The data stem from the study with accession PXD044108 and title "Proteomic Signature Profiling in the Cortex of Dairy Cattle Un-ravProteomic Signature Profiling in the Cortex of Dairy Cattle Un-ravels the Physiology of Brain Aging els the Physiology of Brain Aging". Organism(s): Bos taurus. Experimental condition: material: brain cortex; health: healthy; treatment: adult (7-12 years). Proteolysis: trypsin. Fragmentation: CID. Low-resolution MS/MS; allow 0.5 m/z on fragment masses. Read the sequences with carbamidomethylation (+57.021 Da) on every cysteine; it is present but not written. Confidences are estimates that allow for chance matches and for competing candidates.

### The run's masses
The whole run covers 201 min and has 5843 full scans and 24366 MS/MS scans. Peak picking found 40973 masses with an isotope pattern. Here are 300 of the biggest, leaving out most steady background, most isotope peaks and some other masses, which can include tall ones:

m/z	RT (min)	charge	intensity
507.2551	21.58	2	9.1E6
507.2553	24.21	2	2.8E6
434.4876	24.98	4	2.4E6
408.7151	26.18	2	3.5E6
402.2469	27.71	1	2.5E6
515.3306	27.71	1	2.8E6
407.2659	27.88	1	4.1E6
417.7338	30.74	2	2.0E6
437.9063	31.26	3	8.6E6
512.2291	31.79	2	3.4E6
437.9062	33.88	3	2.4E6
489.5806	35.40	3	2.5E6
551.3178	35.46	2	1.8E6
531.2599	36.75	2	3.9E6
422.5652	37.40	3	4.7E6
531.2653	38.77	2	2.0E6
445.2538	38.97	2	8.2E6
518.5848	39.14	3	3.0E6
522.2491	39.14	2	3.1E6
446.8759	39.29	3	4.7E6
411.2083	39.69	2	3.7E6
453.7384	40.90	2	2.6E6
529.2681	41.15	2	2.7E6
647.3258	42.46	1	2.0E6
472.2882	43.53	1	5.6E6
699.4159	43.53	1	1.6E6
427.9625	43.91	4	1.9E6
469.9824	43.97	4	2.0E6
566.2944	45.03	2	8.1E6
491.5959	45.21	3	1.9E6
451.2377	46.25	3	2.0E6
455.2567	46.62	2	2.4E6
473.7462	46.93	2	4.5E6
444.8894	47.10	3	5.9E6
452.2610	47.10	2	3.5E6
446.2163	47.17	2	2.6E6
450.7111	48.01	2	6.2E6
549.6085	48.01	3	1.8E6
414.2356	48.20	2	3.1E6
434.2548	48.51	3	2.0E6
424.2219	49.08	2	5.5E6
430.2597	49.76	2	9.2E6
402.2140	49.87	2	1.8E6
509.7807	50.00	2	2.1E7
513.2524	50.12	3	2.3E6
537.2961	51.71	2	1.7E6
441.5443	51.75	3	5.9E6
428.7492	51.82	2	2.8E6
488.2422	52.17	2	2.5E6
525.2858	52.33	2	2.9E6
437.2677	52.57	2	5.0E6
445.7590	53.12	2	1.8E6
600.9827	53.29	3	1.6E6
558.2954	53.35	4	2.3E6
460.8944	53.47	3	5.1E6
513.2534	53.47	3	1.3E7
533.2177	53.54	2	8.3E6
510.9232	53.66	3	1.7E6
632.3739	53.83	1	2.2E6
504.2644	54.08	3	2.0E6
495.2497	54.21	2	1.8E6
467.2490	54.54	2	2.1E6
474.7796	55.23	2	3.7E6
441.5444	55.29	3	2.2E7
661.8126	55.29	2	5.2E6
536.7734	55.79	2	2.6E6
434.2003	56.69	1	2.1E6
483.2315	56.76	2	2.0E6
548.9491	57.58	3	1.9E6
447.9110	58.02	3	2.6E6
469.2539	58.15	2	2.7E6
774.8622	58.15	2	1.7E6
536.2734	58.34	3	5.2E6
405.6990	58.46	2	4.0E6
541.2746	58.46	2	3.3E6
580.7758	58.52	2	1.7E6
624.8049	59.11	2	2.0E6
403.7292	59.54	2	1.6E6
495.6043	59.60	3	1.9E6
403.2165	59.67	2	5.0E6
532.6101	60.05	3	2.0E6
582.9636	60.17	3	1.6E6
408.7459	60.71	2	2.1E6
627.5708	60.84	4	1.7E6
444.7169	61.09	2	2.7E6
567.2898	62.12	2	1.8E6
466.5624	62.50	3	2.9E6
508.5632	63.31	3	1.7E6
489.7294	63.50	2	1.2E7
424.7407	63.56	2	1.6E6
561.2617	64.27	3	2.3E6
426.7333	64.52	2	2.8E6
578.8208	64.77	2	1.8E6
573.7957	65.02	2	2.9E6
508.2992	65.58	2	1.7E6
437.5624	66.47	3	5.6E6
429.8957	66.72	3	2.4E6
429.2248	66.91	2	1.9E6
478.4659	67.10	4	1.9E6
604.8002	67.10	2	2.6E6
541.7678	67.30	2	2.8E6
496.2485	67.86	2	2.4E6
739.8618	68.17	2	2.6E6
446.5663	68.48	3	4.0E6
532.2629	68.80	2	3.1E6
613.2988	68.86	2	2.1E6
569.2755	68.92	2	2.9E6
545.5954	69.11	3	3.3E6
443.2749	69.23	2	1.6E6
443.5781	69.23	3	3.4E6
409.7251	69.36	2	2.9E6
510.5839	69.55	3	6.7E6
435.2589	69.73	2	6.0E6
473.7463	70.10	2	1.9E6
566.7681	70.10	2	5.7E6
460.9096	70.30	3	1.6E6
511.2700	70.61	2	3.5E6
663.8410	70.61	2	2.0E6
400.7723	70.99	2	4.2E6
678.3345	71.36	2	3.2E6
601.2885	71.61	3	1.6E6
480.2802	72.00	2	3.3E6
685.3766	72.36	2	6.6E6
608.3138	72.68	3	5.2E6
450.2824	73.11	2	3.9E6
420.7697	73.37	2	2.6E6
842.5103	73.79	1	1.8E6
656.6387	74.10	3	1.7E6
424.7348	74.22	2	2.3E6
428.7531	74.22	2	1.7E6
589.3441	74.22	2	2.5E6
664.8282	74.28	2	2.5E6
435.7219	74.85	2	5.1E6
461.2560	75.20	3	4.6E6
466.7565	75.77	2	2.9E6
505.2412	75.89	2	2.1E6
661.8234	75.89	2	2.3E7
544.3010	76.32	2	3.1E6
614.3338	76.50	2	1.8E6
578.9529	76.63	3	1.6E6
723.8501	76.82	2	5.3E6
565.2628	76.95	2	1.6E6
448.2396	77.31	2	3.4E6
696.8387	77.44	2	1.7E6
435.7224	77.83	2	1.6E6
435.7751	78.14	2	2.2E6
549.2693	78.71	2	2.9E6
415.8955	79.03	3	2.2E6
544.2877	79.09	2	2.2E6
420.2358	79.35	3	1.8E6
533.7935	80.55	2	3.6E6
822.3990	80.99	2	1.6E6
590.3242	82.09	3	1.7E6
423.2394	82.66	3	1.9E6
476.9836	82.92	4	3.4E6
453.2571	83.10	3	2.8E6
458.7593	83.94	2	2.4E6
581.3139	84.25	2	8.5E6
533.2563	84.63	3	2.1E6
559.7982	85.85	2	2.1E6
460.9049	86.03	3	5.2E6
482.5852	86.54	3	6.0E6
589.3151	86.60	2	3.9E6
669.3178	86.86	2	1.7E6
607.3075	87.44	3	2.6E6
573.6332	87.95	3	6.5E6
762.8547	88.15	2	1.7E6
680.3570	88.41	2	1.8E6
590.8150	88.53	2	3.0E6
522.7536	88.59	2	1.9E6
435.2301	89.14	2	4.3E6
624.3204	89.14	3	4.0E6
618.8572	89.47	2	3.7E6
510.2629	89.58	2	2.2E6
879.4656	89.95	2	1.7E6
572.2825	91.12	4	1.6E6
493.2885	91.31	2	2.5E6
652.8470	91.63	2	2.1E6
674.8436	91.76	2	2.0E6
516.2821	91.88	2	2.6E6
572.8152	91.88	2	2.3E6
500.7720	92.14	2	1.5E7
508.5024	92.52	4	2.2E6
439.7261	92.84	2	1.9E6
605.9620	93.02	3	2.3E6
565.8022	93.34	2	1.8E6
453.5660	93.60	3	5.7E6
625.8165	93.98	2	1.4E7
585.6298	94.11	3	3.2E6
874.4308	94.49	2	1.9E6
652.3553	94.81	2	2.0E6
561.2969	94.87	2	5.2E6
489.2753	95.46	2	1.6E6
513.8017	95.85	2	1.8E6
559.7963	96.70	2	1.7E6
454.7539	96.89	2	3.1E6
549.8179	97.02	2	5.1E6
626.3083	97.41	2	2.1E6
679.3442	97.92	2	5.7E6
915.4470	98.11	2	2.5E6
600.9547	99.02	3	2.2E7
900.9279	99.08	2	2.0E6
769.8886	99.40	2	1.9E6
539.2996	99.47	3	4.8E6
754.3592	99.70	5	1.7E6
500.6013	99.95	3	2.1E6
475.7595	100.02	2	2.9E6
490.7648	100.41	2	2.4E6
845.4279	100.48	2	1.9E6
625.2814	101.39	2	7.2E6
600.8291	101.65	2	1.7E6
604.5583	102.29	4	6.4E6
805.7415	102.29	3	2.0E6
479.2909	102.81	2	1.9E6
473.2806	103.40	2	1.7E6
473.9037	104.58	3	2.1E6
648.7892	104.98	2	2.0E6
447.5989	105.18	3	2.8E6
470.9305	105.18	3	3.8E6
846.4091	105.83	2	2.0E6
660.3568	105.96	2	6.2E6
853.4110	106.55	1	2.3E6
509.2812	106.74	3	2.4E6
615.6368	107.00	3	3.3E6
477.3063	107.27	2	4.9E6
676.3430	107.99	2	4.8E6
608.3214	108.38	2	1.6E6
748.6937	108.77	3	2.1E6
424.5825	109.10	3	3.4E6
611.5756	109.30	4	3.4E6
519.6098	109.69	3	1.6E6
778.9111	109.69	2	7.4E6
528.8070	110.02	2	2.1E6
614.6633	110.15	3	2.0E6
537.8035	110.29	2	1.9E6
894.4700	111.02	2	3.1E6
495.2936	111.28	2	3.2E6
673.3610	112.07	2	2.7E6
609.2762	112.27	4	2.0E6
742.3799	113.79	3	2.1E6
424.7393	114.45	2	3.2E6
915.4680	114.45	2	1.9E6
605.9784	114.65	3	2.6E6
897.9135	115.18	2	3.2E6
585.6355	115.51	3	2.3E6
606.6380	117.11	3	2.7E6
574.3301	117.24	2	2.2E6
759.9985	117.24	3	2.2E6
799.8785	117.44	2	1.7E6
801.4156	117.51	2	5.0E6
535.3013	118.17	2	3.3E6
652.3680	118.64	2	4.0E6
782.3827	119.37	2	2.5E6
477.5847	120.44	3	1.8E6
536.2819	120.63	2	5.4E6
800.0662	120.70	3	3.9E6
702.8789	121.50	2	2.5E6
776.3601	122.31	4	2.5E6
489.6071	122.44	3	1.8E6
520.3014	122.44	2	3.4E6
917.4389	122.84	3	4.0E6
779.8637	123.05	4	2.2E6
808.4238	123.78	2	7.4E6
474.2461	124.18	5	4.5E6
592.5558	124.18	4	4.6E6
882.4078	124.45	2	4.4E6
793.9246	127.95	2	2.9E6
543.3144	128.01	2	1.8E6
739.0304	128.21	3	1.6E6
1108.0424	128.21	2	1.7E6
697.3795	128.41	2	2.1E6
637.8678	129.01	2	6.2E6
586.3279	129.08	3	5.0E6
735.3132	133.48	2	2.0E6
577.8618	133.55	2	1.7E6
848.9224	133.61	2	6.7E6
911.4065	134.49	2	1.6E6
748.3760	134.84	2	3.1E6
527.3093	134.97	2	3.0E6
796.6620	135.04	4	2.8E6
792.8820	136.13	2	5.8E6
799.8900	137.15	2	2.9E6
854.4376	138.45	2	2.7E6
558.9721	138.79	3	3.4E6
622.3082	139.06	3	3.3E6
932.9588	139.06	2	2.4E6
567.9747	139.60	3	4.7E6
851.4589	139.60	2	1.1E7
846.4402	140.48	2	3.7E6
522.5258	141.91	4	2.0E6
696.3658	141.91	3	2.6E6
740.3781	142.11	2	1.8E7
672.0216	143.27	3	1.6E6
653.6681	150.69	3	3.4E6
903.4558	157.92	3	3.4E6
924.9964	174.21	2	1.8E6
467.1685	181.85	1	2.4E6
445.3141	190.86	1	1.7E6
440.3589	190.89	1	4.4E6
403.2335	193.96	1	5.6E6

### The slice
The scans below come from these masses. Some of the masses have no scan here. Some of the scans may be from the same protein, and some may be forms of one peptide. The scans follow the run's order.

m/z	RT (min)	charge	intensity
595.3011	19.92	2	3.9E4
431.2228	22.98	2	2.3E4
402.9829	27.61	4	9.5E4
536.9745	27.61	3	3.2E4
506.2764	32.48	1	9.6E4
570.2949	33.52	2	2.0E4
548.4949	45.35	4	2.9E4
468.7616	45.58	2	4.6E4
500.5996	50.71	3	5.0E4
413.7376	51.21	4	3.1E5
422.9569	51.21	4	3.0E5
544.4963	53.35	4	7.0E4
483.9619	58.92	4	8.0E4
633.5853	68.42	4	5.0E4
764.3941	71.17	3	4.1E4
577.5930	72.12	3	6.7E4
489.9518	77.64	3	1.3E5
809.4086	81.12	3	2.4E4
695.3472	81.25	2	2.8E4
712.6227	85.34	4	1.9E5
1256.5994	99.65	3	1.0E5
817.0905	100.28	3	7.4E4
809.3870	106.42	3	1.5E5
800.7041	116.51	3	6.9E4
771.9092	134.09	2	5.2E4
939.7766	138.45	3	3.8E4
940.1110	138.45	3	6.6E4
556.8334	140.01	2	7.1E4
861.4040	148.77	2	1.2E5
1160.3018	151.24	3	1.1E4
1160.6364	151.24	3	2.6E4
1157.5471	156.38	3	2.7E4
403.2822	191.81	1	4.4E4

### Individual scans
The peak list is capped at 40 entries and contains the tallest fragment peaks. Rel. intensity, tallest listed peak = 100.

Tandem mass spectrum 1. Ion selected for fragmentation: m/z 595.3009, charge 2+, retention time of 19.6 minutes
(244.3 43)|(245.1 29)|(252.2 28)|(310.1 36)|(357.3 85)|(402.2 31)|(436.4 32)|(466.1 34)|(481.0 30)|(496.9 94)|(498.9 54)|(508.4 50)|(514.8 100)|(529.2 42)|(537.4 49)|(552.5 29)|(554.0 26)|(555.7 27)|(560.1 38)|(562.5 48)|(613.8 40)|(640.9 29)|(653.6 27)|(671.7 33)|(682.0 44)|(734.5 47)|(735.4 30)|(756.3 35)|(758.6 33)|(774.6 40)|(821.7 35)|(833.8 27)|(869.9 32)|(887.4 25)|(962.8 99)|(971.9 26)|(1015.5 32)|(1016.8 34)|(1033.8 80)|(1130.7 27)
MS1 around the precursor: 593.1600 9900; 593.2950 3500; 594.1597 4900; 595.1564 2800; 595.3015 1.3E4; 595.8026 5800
Peak assignments: 734.5 is y6 | 833.8 is y7 +V | 962.8 is y8 +E | 1033.8 is y9 +A | 357.3 is b3 +RAE | 758.6 is b7 | 1015.5 is b9 +QE | 653.6 is b6-H2O
Assignment: RAEVSQSQER (0.99)
Source protein: Microtubule associated protein 6 (MAP6, E1B919)

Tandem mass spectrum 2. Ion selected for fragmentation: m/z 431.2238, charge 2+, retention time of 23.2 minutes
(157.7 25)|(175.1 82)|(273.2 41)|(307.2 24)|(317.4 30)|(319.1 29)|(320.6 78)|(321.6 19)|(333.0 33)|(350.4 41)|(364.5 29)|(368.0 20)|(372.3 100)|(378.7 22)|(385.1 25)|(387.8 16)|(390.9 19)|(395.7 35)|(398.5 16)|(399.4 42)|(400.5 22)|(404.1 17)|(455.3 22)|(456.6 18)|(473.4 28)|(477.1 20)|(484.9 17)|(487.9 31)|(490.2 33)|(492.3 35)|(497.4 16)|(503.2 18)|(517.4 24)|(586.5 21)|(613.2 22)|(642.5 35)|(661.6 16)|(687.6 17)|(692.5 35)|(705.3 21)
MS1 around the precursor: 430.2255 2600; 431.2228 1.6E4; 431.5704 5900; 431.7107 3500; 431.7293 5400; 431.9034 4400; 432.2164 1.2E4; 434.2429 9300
Peak assignments: none made
Assignment: not identified

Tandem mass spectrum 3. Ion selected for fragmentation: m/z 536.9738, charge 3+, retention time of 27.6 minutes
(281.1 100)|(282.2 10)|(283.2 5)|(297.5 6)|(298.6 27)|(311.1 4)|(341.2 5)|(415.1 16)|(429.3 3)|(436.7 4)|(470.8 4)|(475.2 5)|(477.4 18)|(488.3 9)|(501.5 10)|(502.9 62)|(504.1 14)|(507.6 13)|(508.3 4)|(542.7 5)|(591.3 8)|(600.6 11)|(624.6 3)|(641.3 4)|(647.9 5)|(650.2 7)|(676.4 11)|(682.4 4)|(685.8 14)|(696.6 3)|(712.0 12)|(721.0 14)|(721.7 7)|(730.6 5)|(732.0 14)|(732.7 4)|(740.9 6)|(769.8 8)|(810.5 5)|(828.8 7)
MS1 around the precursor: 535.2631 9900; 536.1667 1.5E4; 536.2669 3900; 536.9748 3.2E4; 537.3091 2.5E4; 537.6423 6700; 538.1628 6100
Peak assignments: 429.3 is y4 | 415.1 is y8++ | 600.6 is y12++ | 685.8 is y14++ +AV | 721.0 is y15++ +A | 769.8 is y16++ +P | 311.1 is b4 | 732.0 is b16++ | 488.3 is b16+++ | 810.5 is y8-H2O | 676.4 is y14-H2O++ | 712.0 is y15-H2O++ | 591.3 is b13++ or y12-H2O++
Assignment: APAAVDGKAPSSKPGKK (0.99)
Source protein: Cell cycle exit and neuronal differentiation 1 (CEND1, Q08DC9)

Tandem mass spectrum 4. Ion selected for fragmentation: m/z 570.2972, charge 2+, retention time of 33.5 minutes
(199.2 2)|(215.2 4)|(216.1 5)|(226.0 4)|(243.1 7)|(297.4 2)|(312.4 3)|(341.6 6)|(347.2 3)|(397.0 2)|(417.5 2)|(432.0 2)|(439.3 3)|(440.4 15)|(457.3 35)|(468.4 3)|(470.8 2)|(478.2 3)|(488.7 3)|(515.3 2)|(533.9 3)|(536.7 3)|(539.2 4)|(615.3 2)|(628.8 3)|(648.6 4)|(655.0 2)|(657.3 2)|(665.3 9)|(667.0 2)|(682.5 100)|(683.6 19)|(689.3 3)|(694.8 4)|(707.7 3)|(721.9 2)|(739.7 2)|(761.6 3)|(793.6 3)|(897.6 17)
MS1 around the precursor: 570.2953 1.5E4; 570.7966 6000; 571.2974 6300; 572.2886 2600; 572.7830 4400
Peak assignments: 457.3 is y4 | 682.5 is y6 +PQ | 897.6 is y8 +SQ | 243.1 is b2 +LE | 439.3 is y4-H2O | 793.6 is y7-NH3 | 312.4 is b3-H2O | 665.3 is b6-H2O | 440.4 is b4-H2O or y4-NH3 | 683.6 is y6 isotope
Assignment: LESQPQPQGR (0.90)
Source protein: Bassoon presynaptic cytomatrix protein (BSN, E1BMN9)

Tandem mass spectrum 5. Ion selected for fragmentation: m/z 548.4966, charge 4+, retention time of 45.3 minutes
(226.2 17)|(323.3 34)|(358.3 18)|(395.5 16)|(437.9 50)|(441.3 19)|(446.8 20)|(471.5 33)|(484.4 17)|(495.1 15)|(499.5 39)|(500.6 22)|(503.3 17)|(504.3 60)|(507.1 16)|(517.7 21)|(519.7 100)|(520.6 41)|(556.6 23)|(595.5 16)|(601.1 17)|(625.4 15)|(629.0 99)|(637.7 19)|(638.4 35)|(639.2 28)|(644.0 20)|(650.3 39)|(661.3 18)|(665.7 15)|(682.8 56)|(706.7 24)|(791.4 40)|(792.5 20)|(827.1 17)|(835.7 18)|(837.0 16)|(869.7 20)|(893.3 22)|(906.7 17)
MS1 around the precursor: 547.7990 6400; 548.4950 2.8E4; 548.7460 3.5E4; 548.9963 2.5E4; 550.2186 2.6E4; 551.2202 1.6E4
Peak assignments: 323.3 is y5++ | 556.6 is y9++ | 637.7 is y10++ +Y | 706.7 is y11++ +H | 471.5 is y11+++ | 835.7 is y14++ +NGS | 650.3 is y16+++ +MM(ox) | 665.7 is b11++ | 226.2 is b2-H2O
Assignment: DKMM(ox)NGSHYSYSENRVEK (0.50) or DKM(ox)MNGSHYSYSENRVEK (0.45)
Source protein: Parkinson disease protein 7 homolog (PARK7, Q5E946)

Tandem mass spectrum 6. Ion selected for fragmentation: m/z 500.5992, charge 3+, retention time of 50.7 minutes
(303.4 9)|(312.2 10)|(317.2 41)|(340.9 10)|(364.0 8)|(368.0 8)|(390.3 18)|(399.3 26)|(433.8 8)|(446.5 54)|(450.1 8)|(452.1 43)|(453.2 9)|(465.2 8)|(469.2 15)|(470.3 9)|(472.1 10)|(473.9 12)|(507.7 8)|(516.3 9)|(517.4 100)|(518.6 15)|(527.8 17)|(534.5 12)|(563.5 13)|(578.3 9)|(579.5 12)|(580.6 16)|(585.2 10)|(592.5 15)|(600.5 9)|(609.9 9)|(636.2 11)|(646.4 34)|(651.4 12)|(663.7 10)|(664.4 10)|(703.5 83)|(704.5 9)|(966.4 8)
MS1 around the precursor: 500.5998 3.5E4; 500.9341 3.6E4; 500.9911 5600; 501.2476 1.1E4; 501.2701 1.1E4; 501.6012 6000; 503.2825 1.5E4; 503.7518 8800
Peak assignments: 317.2 is y3 +AAR | 446.5 is y4 +E | 517.4 is y5 +A | 646.4 is y6 +E | 703.5 is y7 +G | 452.1 is y9++ +AE | 516.3 is y10++ +Q | 399.3 is b7++ | 527.8 is b10++ +GEA | 592.5 is b11++ +E | 663.7 is b13++ +AA | 579.5 is b5-H2O | 518.6 is y5 isotope | 704.5 is y7 isotope
Assignment: QKIVQAEGEAEAAR (0.99)
Source protein: Prohibitin-2 (PHB2, Q2HJ97)

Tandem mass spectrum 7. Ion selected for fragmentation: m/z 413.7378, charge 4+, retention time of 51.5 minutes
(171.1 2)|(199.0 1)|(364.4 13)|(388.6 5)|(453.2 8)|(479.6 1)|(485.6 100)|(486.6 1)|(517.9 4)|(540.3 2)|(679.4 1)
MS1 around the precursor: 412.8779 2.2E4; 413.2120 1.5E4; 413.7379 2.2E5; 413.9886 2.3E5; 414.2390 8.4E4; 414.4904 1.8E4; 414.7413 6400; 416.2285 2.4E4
Peak assignments: 485.6 is y4 | 486.6 is y4 isotope
Assignment: LHAALPARAEHPRGR (0.60)
Source protein: Proprotein convertase subtilisin/kexin type 7 (PCSK7, A0AAA9SNP8), if the peptide is right

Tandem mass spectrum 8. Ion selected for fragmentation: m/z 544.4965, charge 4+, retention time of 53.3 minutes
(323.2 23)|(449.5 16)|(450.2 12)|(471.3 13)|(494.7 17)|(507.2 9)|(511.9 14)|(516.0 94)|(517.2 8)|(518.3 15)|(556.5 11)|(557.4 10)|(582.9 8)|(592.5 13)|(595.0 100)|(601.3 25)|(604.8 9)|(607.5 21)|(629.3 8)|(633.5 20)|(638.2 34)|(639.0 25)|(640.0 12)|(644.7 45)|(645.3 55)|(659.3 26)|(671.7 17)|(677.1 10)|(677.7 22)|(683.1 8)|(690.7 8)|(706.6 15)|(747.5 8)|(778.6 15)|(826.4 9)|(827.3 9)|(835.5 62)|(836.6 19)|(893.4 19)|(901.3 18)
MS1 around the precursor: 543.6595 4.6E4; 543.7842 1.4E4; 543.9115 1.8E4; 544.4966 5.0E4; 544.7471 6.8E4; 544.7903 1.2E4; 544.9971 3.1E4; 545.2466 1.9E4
Peak assignments: 645.3 is y5 | 323.2 is y5++ | 556.5 is y9++ | 638.2 is y10++ +Y | 706.6 is y11++ +H | 471.3 is y11+++ | 778.6 is y13++ +GS | 835.5 is y14++ +N | 644.7 is y16+++ +MM | 659.3 is b6-H2O | 677.1 is b6 or b17+++
Assignment: DKMMNGSHYSYSENRVEK (0.99)
Source protein: Parkinson disease protein 7 homolog (PARK7, Q5E946)

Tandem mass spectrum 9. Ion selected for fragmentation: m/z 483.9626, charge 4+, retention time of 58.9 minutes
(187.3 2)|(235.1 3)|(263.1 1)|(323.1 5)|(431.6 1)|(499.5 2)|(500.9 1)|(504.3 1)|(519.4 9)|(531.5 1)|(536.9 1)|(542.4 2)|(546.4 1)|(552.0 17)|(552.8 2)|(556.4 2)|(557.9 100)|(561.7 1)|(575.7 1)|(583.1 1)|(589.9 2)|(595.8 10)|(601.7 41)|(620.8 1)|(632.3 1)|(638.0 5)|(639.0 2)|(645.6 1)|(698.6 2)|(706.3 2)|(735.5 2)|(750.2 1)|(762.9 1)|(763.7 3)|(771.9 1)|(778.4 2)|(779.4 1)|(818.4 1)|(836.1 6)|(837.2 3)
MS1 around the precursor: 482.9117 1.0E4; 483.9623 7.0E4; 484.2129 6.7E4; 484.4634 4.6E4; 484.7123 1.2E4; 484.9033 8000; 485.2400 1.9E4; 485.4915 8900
Compared with scan 8, this peptide measures about 242.14 Da lighter. Recurring here: scan 8's y5++, y9++, y10++ and y11++.
Peak assignments: 323.1 is y5++ | 556.4 is y9++ | 638.0 is y10++ +Y | 706.3 is y11++ +H | 519.4 is y13+++ +GS | 836.1 is y14++ +N(deam) | 557.9 is y14+++ | 601.7 is y15+++ +M | 235.1 is a2 | 552.0 is y14-H2O+++ or y14-NH3+++ | 595.8 is y15-NH3+++ or y15-H2O+++
Assignment: MMN(deam)GSHYSYSENRVEK (0.95)
Source protein: Parkinson disease protein 7 homolog (PARK7, Q5E946)

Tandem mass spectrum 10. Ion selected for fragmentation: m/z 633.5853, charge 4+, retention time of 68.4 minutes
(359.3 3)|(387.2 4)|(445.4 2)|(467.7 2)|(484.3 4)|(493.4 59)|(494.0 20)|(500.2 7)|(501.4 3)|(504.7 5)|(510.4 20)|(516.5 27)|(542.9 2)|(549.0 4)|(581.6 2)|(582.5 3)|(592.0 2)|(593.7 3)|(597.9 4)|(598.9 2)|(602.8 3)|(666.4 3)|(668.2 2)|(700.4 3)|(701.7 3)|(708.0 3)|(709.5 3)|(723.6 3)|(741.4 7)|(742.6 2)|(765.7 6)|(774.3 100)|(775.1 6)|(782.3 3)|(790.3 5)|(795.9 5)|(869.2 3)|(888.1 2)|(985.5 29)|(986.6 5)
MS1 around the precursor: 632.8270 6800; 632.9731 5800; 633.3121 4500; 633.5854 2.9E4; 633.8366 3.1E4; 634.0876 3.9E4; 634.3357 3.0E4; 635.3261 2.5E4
Peak assignments: 741.4 is y6 | 985.5 is y8 +PF | 493.4 is y8++ | 666.4 is b6 | 709.5 is b14++ | 774.3 is b15++ +E | 516.5 is b15+++ | 510.4 is a5 or b15-H2O+++ | 742.6 is y6 isotope | 986.6 is y8 isotope
Assignment: KQSPPKKPVSAAPTEPFDNTTYK (0.90)
Source protein: NADH dehydrogenase [ubiquinone] flavoprotein 3, mitochondrial (NDUFV3, P25712)

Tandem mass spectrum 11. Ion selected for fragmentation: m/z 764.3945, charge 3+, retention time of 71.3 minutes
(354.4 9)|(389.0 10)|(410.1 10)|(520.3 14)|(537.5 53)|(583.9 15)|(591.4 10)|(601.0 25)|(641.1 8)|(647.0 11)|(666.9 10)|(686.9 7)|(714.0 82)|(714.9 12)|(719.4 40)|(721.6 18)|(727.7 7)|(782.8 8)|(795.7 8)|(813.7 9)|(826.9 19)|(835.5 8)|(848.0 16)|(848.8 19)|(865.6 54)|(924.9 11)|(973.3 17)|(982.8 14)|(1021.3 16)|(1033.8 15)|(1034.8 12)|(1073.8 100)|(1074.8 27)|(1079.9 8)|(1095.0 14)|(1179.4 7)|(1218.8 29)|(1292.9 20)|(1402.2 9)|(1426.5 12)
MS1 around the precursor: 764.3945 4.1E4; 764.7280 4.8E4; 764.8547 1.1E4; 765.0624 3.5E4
Peak assignments: 719.4 is y7 | 1073.8 is y11 | 714.0 is y15++ | 826.9 is y18++ +PGA | 982.8 is y22++ | 865.6 is b11 | 1033.8 is b13 +PA | 1218.8 is b15 +GQ | 686.9 is b17++ +PG | 973.3 is b23++ | 601.0 is b15-H2O++ | 1034.8 is b13 isotope | 1074.8 is y11 isotope
Assignment: AGAKPGGTPGAPAGQPGAEGESVLSK (0.90)
Source protein: Bassoon presynaptic cytomatrix protein (BSN, E1BMN9)

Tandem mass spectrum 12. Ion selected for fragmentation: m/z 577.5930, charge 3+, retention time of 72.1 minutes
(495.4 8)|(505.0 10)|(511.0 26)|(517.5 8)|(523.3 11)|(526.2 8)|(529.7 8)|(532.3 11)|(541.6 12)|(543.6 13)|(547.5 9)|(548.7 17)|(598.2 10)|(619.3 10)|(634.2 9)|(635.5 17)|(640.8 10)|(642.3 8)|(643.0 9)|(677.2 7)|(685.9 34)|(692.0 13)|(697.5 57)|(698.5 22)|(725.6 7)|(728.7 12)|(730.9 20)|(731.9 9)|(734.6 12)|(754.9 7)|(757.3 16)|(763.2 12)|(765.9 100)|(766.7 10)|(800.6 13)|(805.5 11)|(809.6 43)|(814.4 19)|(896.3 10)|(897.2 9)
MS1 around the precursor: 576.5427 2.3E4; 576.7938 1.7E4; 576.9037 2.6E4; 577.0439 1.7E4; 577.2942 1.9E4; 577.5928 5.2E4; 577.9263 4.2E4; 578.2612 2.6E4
Peak assignments: 598.2 is y5 | 635.5 is y10++ | 685.9 is y11++ +T | 765.9 is y12++ +C | 809.6 is y13++ +S
Assignment: LSCTFNSCYTVNHK (0.90)
Source protein: Sodium channel regulatory subunit beta-2 (SCN2B, E1B757)

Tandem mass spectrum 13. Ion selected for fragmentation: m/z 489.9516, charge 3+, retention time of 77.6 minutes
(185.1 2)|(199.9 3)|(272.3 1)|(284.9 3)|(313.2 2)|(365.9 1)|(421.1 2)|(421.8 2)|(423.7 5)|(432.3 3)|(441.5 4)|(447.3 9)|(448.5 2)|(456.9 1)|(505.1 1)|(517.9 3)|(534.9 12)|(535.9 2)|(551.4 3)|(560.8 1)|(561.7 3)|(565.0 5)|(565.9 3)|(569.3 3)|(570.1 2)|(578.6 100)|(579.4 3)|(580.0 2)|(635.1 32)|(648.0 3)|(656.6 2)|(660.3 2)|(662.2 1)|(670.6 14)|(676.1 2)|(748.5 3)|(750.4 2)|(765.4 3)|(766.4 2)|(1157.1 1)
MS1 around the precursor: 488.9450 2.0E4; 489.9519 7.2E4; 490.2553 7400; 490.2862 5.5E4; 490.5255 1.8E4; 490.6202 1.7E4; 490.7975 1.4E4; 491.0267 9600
Peak assignments: 534.9 is y9++ | 578.6 is y10++ +S | 635.1 is y11++ +I | 423.7 is y11+++ | 670.6 is y12++ +A | 447.3 is y12+++ | 199.9 is b3 +GAA | 313.2 is b4 +I | 569.3 is y10-H2O++
Assignment: GAAISNNIVIRPSR (0.90)
Source protein: Neuronal cell adhesion molecule (NRCAM, A0A3Q1M3L7)

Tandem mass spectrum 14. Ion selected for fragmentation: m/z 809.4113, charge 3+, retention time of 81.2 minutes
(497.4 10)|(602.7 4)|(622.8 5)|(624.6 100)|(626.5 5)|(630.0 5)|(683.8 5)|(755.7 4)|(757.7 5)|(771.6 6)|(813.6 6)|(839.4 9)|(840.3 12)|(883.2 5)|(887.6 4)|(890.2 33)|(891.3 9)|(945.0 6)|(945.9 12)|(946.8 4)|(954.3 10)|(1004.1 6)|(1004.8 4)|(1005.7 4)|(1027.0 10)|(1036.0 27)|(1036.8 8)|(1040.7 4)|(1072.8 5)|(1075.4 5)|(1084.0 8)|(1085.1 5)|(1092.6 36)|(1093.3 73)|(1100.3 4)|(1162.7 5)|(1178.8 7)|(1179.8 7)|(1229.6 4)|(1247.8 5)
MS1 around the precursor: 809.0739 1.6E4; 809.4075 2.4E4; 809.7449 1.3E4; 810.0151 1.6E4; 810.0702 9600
Peak assignments: 1004.8 is y8 | 1247.8 is y10 +SR | 624.6 is y10++ | 755.7 is y12++ +FD | 890.2 is y15++ +TAP | 954.3 is y16++ +Q | 1092.6 is y18++ +NY | 1178.8 is b10 | 839.4 is y14++ or y7-H2O | 945.9 is b16-H2O++ or y16-NH3++ | 1027.0 is y17-H2O++ or y17-NH3++
Assignment: IKNYQTAPFDSRFPNQNQTR as its M+1 isotope (0.75)
Source protein: Cytochrome c oxidase subunit 6B1 (COX6B1, P00429), if the peptide is right

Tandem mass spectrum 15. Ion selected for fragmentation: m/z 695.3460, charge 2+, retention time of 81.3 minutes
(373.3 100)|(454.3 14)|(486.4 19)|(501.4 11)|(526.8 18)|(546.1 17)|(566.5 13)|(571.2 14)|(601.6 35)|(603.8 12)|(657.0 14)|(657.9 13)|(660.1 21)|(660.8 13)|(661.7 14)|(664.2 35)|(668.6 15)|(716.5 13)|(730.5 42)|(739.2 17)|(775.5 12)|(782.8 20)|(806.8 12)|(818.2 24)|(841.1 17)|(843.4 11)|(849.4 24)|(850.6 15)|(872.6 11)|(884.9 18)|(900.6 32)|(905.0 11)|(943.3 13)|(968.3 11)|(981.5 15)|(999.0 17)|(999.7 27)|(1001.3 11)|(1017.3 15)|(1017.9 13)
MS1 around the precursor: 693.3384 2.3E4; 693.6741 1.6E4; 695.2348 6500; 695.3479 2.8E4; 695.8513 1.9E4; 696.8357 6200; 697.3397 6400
Peak assignments: 373.3 is y3 +PTR | 486.4 is y4 +L | 601.6 is y5 +D | 730.5 is y6 +E | 843.4 is y7 +L | 900.6 is y8 +G | 501.4 is y9++ +T | 999.7 is b10-H2O
Assignment: EATSTGLEDLPTR (0.99)
Source protein: Ankyrin 2 (ANK2, A0AAA9T728)

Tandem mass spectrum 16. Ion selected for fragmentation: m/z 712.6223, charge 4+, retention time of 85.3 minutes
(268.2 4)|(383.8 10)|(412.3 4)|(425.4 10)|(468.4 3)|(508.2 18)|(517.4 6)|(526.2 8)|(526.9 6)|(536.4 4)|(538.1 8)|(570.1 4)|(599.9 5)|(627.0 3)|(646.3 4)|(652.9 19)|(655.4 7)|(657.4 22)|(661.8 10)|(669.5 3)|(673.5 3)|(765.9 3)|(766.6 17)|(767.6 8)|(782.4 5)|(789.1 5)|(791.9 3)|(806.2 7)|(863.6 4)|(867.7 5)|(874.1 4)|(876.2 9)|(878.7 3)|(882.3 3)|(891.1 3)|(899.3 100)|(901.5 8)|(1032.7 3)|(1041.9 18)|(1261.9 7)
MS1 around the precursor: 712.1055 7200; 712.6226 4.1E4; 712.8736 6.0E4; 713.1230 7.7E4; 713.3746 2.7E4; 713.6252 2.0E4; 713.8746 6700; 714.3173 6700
Peak assignments: 412.3 is y4 | 669.5 is y7 +DAA | 766.6 is y8 +P | 383.8 is y8++ | 867.7 is y9 +T | 646.3 is y14++ | 468.4 is b5 | 1261.9 is b12 | 863.6 is b17++ | 899.3 is b18++ +A | 1041.9 is b21++ +PST | 536.4 is y6-H2O | 1032.7 is b21-H2O++ | 767.6 is y8 isotope
Assignment: ADPALLNNHSN(deam)LKPAPAAPSTPDAAPAPK (0.35) or ADPALLN(deam)NHSNLKPAPAAPSTPDAAPAPK (0.25) or ADPALLNN(deam)HSNLKPAPAAPSTPDAAPAPK (0.25)
Source protein: Cell cycle exit and neuronal differentiation 1 (CEND1, Q08DC9)

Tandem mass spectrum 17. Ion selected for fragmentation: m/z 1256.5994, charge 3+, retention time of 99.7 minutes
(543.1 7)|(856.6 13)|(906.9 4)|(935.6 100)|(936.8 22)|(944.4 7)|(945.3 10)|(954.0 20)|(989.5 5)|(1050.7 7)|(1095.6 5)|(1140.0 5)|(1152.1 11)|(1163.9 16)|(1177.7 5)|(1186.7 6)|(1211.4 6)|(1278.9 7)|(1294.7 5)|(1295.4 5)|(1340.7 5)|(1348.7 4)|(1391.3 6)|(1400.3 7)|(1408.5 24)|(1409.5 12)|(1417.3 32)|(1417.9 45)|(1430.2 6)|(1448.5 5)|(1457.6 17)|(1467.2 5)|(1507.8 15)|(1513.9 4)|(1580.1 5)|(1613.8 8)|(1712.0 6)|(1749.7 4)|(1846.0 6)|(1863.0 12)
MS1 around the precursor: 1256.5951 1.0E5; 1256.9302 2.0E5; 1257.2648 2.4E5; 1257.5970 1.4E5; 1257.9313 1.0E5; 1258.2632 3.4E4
Peak assignments: 935.6 is y8 | 1050.7 is y9 +D | 1163.9 is y10 +L | 1278.9 is y11 +D | 1507.8 is y14 +GGD | 1863.0 is y17 +NLQ | 989.5 is y18++ +D | 1211.4 is y33+++ | 856.6 is b8 | 1580.1 is b14 | 1417.3 is b26++ | 1846.0 is y17-NH3 | 1408.5 is b26-H2O++ | 1513.9 is b28-H2O++ | 936.8 is y8 isotope
Assignment: HGGYKPTDEHKTDLNPDNLQGGDDLDPNYVLSSR (0.90)
Source protein: Creatine kinase B-type (CKB, Q5EA61)

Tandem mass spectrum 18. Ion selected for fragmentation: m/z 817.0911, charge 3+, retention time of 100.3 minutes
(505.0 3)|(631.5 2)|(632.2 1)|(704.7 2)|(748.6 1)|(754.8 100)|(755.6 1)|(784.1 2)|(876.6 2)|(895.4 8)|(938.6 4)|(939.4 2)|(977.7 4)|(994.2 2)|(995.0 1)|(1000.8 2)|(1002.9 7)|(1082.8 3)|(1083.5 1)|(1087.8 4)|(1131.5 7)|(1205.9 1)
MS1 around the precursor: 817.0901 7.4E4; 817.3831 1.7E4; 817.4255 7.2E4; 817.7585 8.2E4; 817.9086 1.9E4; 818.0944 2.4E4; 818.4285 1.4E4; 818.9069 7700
Peak assignments: 505.0 is y9++ | 895.4 is y17++ | 938.6 is y18++ +S | 1002.9 is y19++ +Q | 1082.8 is y20++ +C | 1131.5 is y21++ +P | 754.8 is y21+++
Assignment: TSPCQSPTISEGPVPSLPVRPSR (0.90)
Source protein: Synaptojanin-1 (SYNJ1, F1MC12)

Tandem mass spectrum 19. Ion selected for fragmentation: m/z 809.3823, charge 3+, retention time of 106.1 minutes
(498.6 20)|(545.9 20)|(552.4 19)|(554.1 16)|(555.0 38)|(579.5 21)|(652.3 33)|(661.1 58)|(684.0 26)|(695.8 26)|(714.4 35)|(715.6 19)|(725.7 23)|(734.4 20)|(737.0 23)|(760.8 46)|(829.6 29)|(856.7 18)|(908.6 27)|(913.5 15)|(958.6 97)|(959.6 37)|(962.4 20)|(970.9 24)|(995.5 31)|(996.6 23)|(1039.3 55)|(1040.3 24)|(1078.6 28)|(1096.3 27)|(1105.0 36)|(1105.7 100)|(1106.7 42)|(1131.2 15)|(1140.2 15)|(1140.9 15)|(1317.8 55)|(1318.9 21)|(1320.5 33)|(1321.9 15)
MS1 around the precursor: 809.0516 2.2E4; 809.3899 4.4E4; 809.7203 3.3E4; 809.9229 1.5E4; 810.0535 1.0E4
Peak assignments: 714.4 is y6 | 908.6 is y8 +GH | 995.5 is y9 +S | 498.6 is y9++ | 555.0 is y10++ +L | 1320.5 is y12 +PD | 661.1 is y12++ | 734.4 is y13++ +F | 1078.6 is y19++ | 829.6 is b7 | 958.6 is b8 +E | 1105.7 is b9 +F | 1317.8 is b11 +PD | 913.5 is b16++ | 970.9 is b17++ +N | 1039.3 is b18++ +H | 1105.0 is b19++ +M | 737.0 is b19+++ | 1140.2 is b20++ +A | 760.8 is b20+++ | 545.9 is y10-H2O++ | 725.7 is y13-H2O++ | 1131.2 is b20-H2O++ | 856.7 is y15++ or b15++ | 715.6 is y6 isotope | 959.6 is b8 isotope | 996.6 is y9 isotope | 1106.7 is b9 isotope | 1318.9 is b11 isotope
Assignment: LRFPAEDEFPDLSGHNNHMAK as its M+1 isotope (0.40) or LRFPAEDEFPDLSGHNN(deam)HMAK (0.10) or LRFPAEDEFPDLSGHN(deam)NHMAK (0.10)
Source protein: Creatine kinase B-type (CKB, Q5EA61), if the peptide is right

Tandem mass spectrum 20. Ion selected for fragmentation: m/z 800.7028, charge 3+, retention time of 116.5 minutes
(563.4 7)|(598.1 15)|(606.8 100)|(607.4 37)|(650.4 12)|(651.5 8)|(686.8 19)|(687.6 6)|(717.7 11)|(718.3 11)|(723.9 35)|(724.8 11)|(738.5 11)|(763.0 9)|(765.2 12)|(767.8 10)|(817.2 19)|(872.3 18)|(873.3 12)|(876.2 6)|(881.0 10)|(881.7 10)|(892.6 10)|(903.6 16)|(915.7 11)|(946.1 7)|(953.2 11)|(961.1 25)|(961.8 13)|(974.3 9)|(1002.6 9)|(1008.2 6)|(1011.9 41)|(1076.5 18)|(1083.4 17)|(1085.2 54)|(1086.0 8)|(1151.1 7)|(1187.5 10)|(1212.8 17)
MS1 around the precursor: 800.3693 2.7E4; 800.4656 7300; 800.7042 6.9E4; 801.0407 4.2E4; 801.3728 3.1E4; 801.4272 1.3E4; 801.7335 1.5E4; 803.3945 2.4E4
Peak assignments: 563.4 is y4 | 650.4 is y5 +S | 915.7 is y7 +QH | 1212.8 is y10 +PSL | 606.8 is y10++ | 817.2 is y14++ | 881.0 is y15++ +Q | 1011.9 is y17++ +TC | 1085.2 is y18++ +F | 723.9 is y18+++ | 1187.5 is b10 | 686.8 is b12++ +PS | 598.1 is y10-H2O++
Assignment: VMFTCQASFDPSLQHSTTWR as its M+1 isotope (0.80) or VMFTCQ(deam)ASFDPSLQHSTTWR (0.05)
Source protein: Neural cell adhesion molecule L1 (L1CAM, A0A3Q1MLS9)

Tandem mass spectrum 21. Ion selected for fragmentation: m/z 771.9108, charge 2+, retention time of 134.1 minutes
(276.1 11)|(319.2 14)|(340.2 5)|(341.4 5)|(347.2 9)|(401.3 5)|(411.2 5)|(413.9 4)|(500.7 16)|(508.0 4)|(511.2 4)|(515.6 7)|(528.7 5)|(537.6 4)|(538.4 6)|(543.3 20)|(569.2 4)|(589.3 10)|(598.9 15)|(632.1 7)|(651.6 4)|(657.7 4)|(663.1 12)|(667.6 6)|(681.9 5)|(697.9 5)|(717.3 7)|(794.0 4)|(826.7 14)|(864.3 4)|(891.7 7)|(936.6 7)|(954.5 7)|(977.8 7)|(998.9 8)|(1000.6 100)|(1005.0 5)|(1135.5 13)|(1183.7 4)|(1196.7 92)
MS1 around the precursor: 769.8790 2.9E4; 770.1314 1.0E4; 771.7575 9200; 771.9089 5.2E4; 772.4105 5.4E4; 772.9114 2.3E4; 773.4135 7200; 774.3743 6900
Peak assignments: 589.3 is y4 | 717.3 is y5 +Q | 1000.6 is y8 +PSV | 500.7 is y8++ | 1196.7 is y10 +PV | 598.9 is y10++ | 663.1 is y12++ +GA | 276.1 is b3 +AFG | 347.2 is b4 +A | 543.3 is b6 +PV | 954.5 is b10 | 936.6 is b10-H2O | 319.2 is a4
Assignment: AFGAPVPSVQWLDR (0.90)
Source protein: Neural cell adhesion molecule L1 (L1CAM, A0A3Q1MLS9)

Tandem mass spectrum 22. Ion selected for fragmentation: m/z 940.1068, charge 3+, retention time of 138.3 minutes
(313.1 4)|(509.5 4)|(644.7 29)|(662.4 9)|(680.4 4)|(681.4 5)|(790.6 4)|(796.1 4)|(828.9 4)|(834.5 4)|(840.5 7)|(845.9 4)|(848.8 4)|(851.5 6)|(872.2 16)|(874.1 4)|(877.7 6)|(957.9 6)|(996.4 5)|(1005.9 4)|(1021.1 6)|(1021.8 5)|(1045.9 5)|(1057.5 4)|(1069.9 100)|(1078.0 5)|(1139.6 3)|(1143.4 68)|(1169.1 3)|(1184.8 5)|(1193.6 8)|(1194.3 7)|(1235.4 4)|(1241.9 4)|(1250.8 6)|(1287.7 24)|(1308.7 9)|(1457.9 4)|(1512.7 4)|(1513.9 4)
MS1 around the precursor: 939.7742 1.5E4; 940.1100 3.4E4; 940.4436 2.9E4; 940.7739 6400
Peak assignments: 1287.7 is y11 | 644.7 is y11++ | 1021.1 is y17++ | 1069.9 is y18++ +P | 1143.4 is y19++ +F | 1193.6 is y20++ +T | 1250.8 is y21++ +N | 680.4 is b6 | 1139.6 is b10 | 313.1 is y3-H2O | 662.4 is b6-H2O | 872.2 is y22-H2O+++ or y22-NH3+++
Assignment: ADMNTFPNFTFEDPKFEVVEKPQS as its M+1 isotope (0.60) or ADMNTFPNFTFEDPKFEVVEKPQ(deam)S (0.15) or ADMNTFPN(deam)FTFEDPKFEVVEKPQS (0.05)
Source protein: ATP synthase peripheral stalk subunit F6, mitochondrial (ATP5PF, P02721), if the peptide is right

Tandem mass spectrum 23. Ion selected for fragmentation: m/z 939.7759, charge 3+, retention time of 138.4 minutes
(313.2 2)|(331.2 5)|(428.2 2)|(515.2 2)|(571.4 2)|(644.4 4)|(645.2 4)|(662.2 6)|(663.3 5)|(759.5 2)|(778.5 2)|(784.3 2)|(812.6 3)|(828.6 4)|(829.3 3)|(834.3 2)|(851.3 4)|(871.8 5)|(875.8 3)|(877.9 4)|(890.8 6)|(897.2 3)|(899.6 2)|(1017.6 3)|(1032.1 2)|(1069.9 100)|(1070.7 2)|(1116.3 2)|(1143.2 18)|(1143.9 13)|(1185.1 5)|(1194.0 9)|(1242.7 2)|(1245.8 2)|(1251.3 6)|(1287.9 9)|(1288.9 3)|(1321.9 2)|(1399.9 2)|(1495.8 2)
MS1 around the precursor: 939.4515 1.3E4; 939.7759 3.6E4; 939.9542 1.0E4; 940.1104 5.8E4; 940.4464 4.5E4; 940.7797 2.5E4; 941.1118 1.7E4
Peak assignments: 331.2 is y3 +PQS | 1287.9 is y11 | 644.4 is y11++ | 890.8 is y15++ | 1069.9 is y18++ +PNF | 1143.2 is y19++ +F | 1194.0 is y20++ +T | 834.3 is y21+++ +N | 877.9 is y22+++ +M | 313.2 is y3-H2O | 515.2 is b5-H2O | 662.2 is b6-H2O | 1288.9 is y11 isotope
Assignment: ADMNTFPNFTFEDPKFEVVEKPQS (0.90)
Source protein: ATP synthase peripheral stalk subunit F6, mitochondrial (ATP5PF, P02721)

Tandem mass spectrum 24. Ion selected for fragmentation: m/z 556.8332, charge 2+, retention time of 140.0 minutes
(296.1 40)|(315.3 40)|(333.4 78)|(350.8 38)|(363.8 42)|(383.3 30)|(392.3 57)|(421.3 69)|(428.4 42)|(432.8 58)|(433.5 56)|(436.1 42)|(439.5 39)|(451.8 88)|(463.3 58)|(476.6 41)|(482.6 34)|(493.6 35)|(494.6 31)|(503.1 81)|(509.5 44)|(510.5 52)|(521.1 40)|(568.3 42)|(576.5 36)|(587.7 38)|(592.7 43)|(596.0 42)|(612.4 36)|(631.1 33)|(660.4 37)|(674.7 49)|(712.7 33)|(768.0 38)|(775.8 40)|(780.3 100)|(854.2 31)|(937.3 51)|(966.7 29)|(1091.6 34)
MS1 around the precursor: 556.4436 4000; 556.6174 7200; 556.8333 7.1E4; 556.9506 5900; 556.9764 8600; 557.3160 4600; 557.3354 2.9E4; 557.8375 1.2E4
Peak assignments: 333.4 is y3 +VSK | 674.7 is y6 +ELV | 775.8 is y7 +T | 439.5 is b4 | 568.3 is b5 +E | 966.7 is b9
Assignment: (pyro)-QLITELVVSK (0.98)
Source protein: Synapsin-2 (SYN2, A0AAA9SUQ0)

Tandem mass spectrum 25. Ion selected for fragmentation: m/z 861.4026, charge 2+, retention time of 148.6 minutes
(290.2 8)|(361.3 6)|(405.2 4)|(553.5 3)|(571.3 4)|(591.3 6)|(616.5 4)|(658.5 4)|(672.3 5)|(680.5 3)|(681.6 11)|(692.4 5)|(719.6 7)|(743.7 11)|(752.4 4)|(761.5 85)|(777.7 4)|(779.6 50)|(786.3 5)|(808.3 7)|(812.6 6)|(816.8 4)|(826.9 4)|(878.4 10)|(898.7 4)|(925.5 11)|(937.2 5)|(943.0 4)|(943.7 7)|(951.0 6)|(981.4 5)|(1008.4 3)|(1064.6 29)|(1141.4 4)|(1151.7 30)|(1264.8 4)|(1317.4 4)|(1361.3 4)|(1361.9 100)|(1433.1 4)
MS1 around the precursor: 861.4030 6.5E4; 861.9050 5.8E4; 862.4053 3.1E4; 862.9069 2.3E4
Peak assignments: 290.2 is y2 +DR | 405.2 is y3 +D | 591.3 is y4 +W | 692.4 is y5 +T | 779.6 is y6 +S | 878.4 is y7 +V | 1064.6 is y8 +W | 1151.7 is y9 +S | 1264.8 is y10 +I | 1361.9 is y11 +P | 681.6 is y11++ | 761.5 is y12++ +C | 361.3 is b3 +SLC | 571.3 is b5 +PI | 658.5 is b6 +S | 943.7 is b8 +WV | 553.5 is b5-H2O | 925.5 is b8-H2O
Assignment: SLCPISWVSTWDDR (0.99)
Source protein: Cytochrome c oxidase subunit 6B1 (COX6B1, P00429)

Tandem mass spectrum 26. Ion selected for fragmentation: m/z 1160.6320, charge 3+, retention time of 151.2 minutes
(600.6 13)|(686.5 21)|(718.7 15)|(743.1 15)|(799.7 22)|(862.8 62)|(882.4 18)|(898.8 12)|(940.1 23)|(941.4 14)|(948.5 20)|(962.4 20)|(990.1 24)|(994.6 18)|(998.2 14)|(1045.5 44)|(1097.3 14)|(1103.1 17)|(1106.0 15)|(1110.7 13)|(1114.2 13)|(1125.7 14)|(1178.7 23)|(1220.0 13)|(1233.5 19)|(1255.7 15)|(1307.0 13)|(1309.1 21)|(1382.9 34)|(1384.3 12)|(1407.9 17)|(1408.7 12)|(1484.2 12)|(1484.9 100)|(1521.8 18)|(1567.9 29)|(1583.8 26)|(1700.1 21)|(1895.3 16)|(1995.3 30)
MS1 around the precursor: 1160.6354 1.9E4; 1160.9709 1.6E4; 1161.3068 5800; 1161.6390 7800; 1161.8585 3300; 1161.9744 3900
Peak assignments: 862.8 is y8 | 1484.9 is y14 | 743.1 is y14++ | 1583.8 is y15 +V | 1114.2 is y22++ | 1255.7 is y25++ +PEG | 686.5 is b6 | 799.7 is b7 +L | 1521.8 is b15 | 1995.3 is b20 | 998.2 is b20++ | 1110.7 is b22++ +PQ | 1382.9 is b27++ | 600.6 is y6-H2O | 1178.7 is b11-NH3
Assignment: IKQDSNLIGPEGGVLSSTVVPQVQAVFPEGALTK as its M+1 isotope (0.90)
Source protein: Ankyrin 2 (ANK2, A0AAA9T728)

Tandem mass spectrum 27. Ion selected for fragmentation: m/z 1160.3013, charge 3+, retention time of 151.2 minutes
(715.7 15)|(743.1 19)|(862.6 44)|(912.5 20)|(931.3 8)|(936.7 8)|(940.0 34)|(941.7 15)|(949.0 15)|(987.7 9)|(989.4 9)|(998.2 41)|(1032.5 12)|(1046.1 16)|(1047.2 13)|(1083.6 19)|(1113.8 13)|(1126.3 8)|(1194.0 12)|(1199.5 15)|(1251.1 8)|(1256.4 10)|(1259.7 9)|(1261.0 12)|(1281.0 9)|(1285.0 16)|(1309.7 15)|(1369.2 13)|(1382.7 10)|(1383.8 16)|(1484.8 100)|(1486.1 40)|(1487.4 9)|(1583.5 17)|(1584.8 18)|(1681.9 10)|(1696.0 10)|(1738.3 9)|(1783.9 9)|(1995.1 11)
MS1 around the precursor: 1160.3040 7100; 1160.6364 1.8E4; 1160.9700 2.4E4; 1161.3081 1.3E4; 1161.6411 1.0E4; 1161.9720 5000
Peak assignments: 862.6 is y8 | 1032.5 is y10 +AV | 1484.8 is y14 | 743.1 is y14++ | 1783.9 is y17 +TVV | 912.5 is b8 | 1309.7 is b13 | 1696.0 is b17 | 949.0 is b19++ +TV | 1995.1 is b20 +V | 998.2 is b20++ | 1382.7 is b27++ | 940.0 is b19-H2O++ or b19-NH3++ | 1259.7 is y12 or b25++
Assignment: IKQDSNLIGPEGGVLSSTVVPQVQAVFPEGALTK (0.90)
Source protein: Ankyrin 2 (ANK2, A0AAA9T728)

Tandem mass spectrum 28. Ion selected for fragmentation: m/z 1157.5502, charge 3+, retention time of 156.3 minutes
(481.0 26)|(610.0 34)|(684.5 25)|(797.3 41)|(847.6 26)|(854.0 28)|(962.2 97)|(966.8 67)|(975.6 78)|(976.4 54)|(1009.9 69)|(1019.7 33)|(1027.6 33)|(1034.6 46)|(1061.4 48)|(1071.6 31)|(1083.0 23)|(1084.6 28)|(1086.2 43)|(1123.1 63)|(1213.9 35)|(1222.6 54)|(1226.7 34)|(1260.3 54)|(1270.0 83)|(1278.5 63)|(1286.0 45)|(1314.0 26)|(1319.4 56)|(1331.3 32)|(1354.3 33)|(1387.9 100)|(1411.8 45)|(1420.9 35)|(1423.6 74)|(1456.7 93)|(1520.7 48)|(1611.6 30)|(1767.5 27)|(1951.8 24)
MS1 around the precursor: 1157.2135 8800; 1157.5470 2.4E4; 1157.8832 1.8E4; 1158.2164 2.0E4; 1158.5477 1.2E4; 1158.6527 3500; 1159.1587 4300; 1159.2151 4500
Peak assignments: 1520.7 is y28++ | 1071.6 is y30+++ +DG | 962.2 is b17++ | 1019.7 is b19++ +GG | 1270.0 is b24++ | 1314.0 is y12-H2O
Assignment: QEDGEEYVCPMELGQASGGTSKKGFKPGLDVR as its M+1 isotope (0.25) or SGEDQEVRAVVEDGSNGGSGSPSPGDTLPWNLEK (0.10) or Q(deam)EDGEEYVCPMELGQASGGTSKKGFKPGLDVR (0.05)
Source protein: PPFIA binding protein 1 (PPFIBP1, F1MQQ8), if the peptide is right

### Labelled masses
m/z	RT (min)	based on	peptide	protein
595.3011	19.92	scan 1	RAEVSQSQER	MAP6
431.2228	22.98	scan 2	unknown	-
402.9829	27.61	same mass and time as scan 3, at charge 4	APAAVDGKAPSSKPGKK	CEND1
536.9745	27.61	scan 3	APAAVDGKAPSSKPGKK	CEND1
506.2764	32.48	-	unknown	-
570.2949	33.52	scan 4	LESQPQPQGR	BSN
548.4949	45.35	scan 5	DKMM(ox)NGSHYSYSENRVEK (site uncertain)	PARK7
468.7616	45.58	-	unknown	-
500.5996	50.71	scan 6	QKIVQAEGEAEAAR	PHB2
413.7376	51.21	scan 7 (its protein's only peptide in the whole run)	LHAALPARAEHPRGR (uncertain)	PCSK7, if the peptide is right (rests on one peptide)
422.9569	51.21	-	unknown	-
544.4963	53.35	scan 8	DKMMNGSHYSYSENRVEK	PARK7
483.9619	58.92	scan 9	MMN(deam)GSHYSYSENRVEK	PARK7
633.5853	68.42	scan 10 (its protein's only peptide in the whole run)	KQSPPKKPVSAAPTEPFDNTTYK	NDUFV3 (rests on one peptide)
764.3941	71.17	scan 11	AGAKPGGTPGAPAGQPGAEGESVLSK	BSN
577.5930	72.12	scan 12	LSCTFNSCYTVNHK	SCN2B
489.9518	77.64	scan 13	GAAISNNIVIRPSR	NRCAM
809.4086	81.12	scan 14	IKNYQTAPFDSRFPNQNQTR as its M+1 isotope (uncertain)	COX6B1, if the peptide is right
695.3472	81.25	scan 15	EATSTGLEDLPTR	ANK2
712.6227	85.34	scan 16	ADPALLNNHSN(deam)LKPAPAAPSTPDAAPAPK (site uncertain)	CEND1
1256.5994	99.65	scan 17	HGGYKPTDEHKTDLNPDNLQGGDDLDPNYVLSSR	CKB
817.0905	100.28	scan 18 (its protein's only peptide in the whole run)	TSPCQSPTISEGPVPSLPVRPSR	SYNJ1 (rests on one peptide)
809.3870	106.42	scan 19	LRFPAEDEFPDLSGHNNHMAK as its M+1 isotope (only a guess)	CKB, if the peptide is right
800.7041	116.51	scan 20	VMFTCQASFDPSLQHSTTWR as its M+1 isotope (modification uncertain)	L1CAM
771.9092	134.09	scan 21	AFGAPVPSVQWLDR	L1CAM
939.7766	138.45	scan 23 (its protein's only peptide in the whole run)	ADMNTFPNFTFEDPKFEVVEKPQS	ATP5PF (rests on one peptide)
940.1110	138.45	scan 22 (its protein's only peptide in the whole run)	ADMNTFPNFTFEDPKFEVVEKPQS as its M+1 isotope (uncertain)	ATP5PF, if the peptide is right (rests on one peptide)
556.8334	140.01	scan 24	(pyro)-QLITELVVSK	SYN2
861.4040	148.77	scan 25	SLCPISWVSTWDDR	COX6B1
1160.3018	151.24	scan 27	IKQDSNLIGPEGGVLSSTVVPQVQAVFPEGALTK	ANK2
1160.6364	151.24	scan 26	IKQDSNLIGPEGGVLSSTVVPQVQAVFPEGALTK as its M+1 isotope	ANK2
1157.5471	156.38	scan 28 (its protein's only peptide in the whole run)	QEDGEEYVCPMELGQASGGTSKKGFKPGLDVR as its M+1 isotope (only a guess)	PPFIBP1, if the peptide is right (rests on one peptide)
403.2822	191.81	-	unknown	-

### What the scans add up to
- Scans 3 and 16: 2 peptides of Cell cycle exit and neuronal differentiation 1 (CEND1, Q08DC9). These scans cover residues 23-39 and 64-92 of its 146 residues.
- Scans 4 and 11: 2 peptides of Bassoon presynaptic cytomatrix protein (BSN, E1BMN9). These scans cover residues 3728-3737 and 3861-3886 of its 3914 residues.
- Scans 5, 8 and 9: 2 peptides of Parkinson disease protein 7 homolog (PARK7, Q5E946). These scans cover residues 131-148 of its 189 residues.
- Scans 15, 26 and 27: 2 peptides of Ankyrin 2 (ANK2, A0AAA9T728). These scans cover residues 1204-1237 and 3261-3273 of its 4179 residues.
- Scans 20 and 21: 2 peptides of Neural cell adhesion molecule L1 (L1CAM, A0A3Q1MLS9). These scans cover residues 588-601 and 673-692 of its 1391 residues.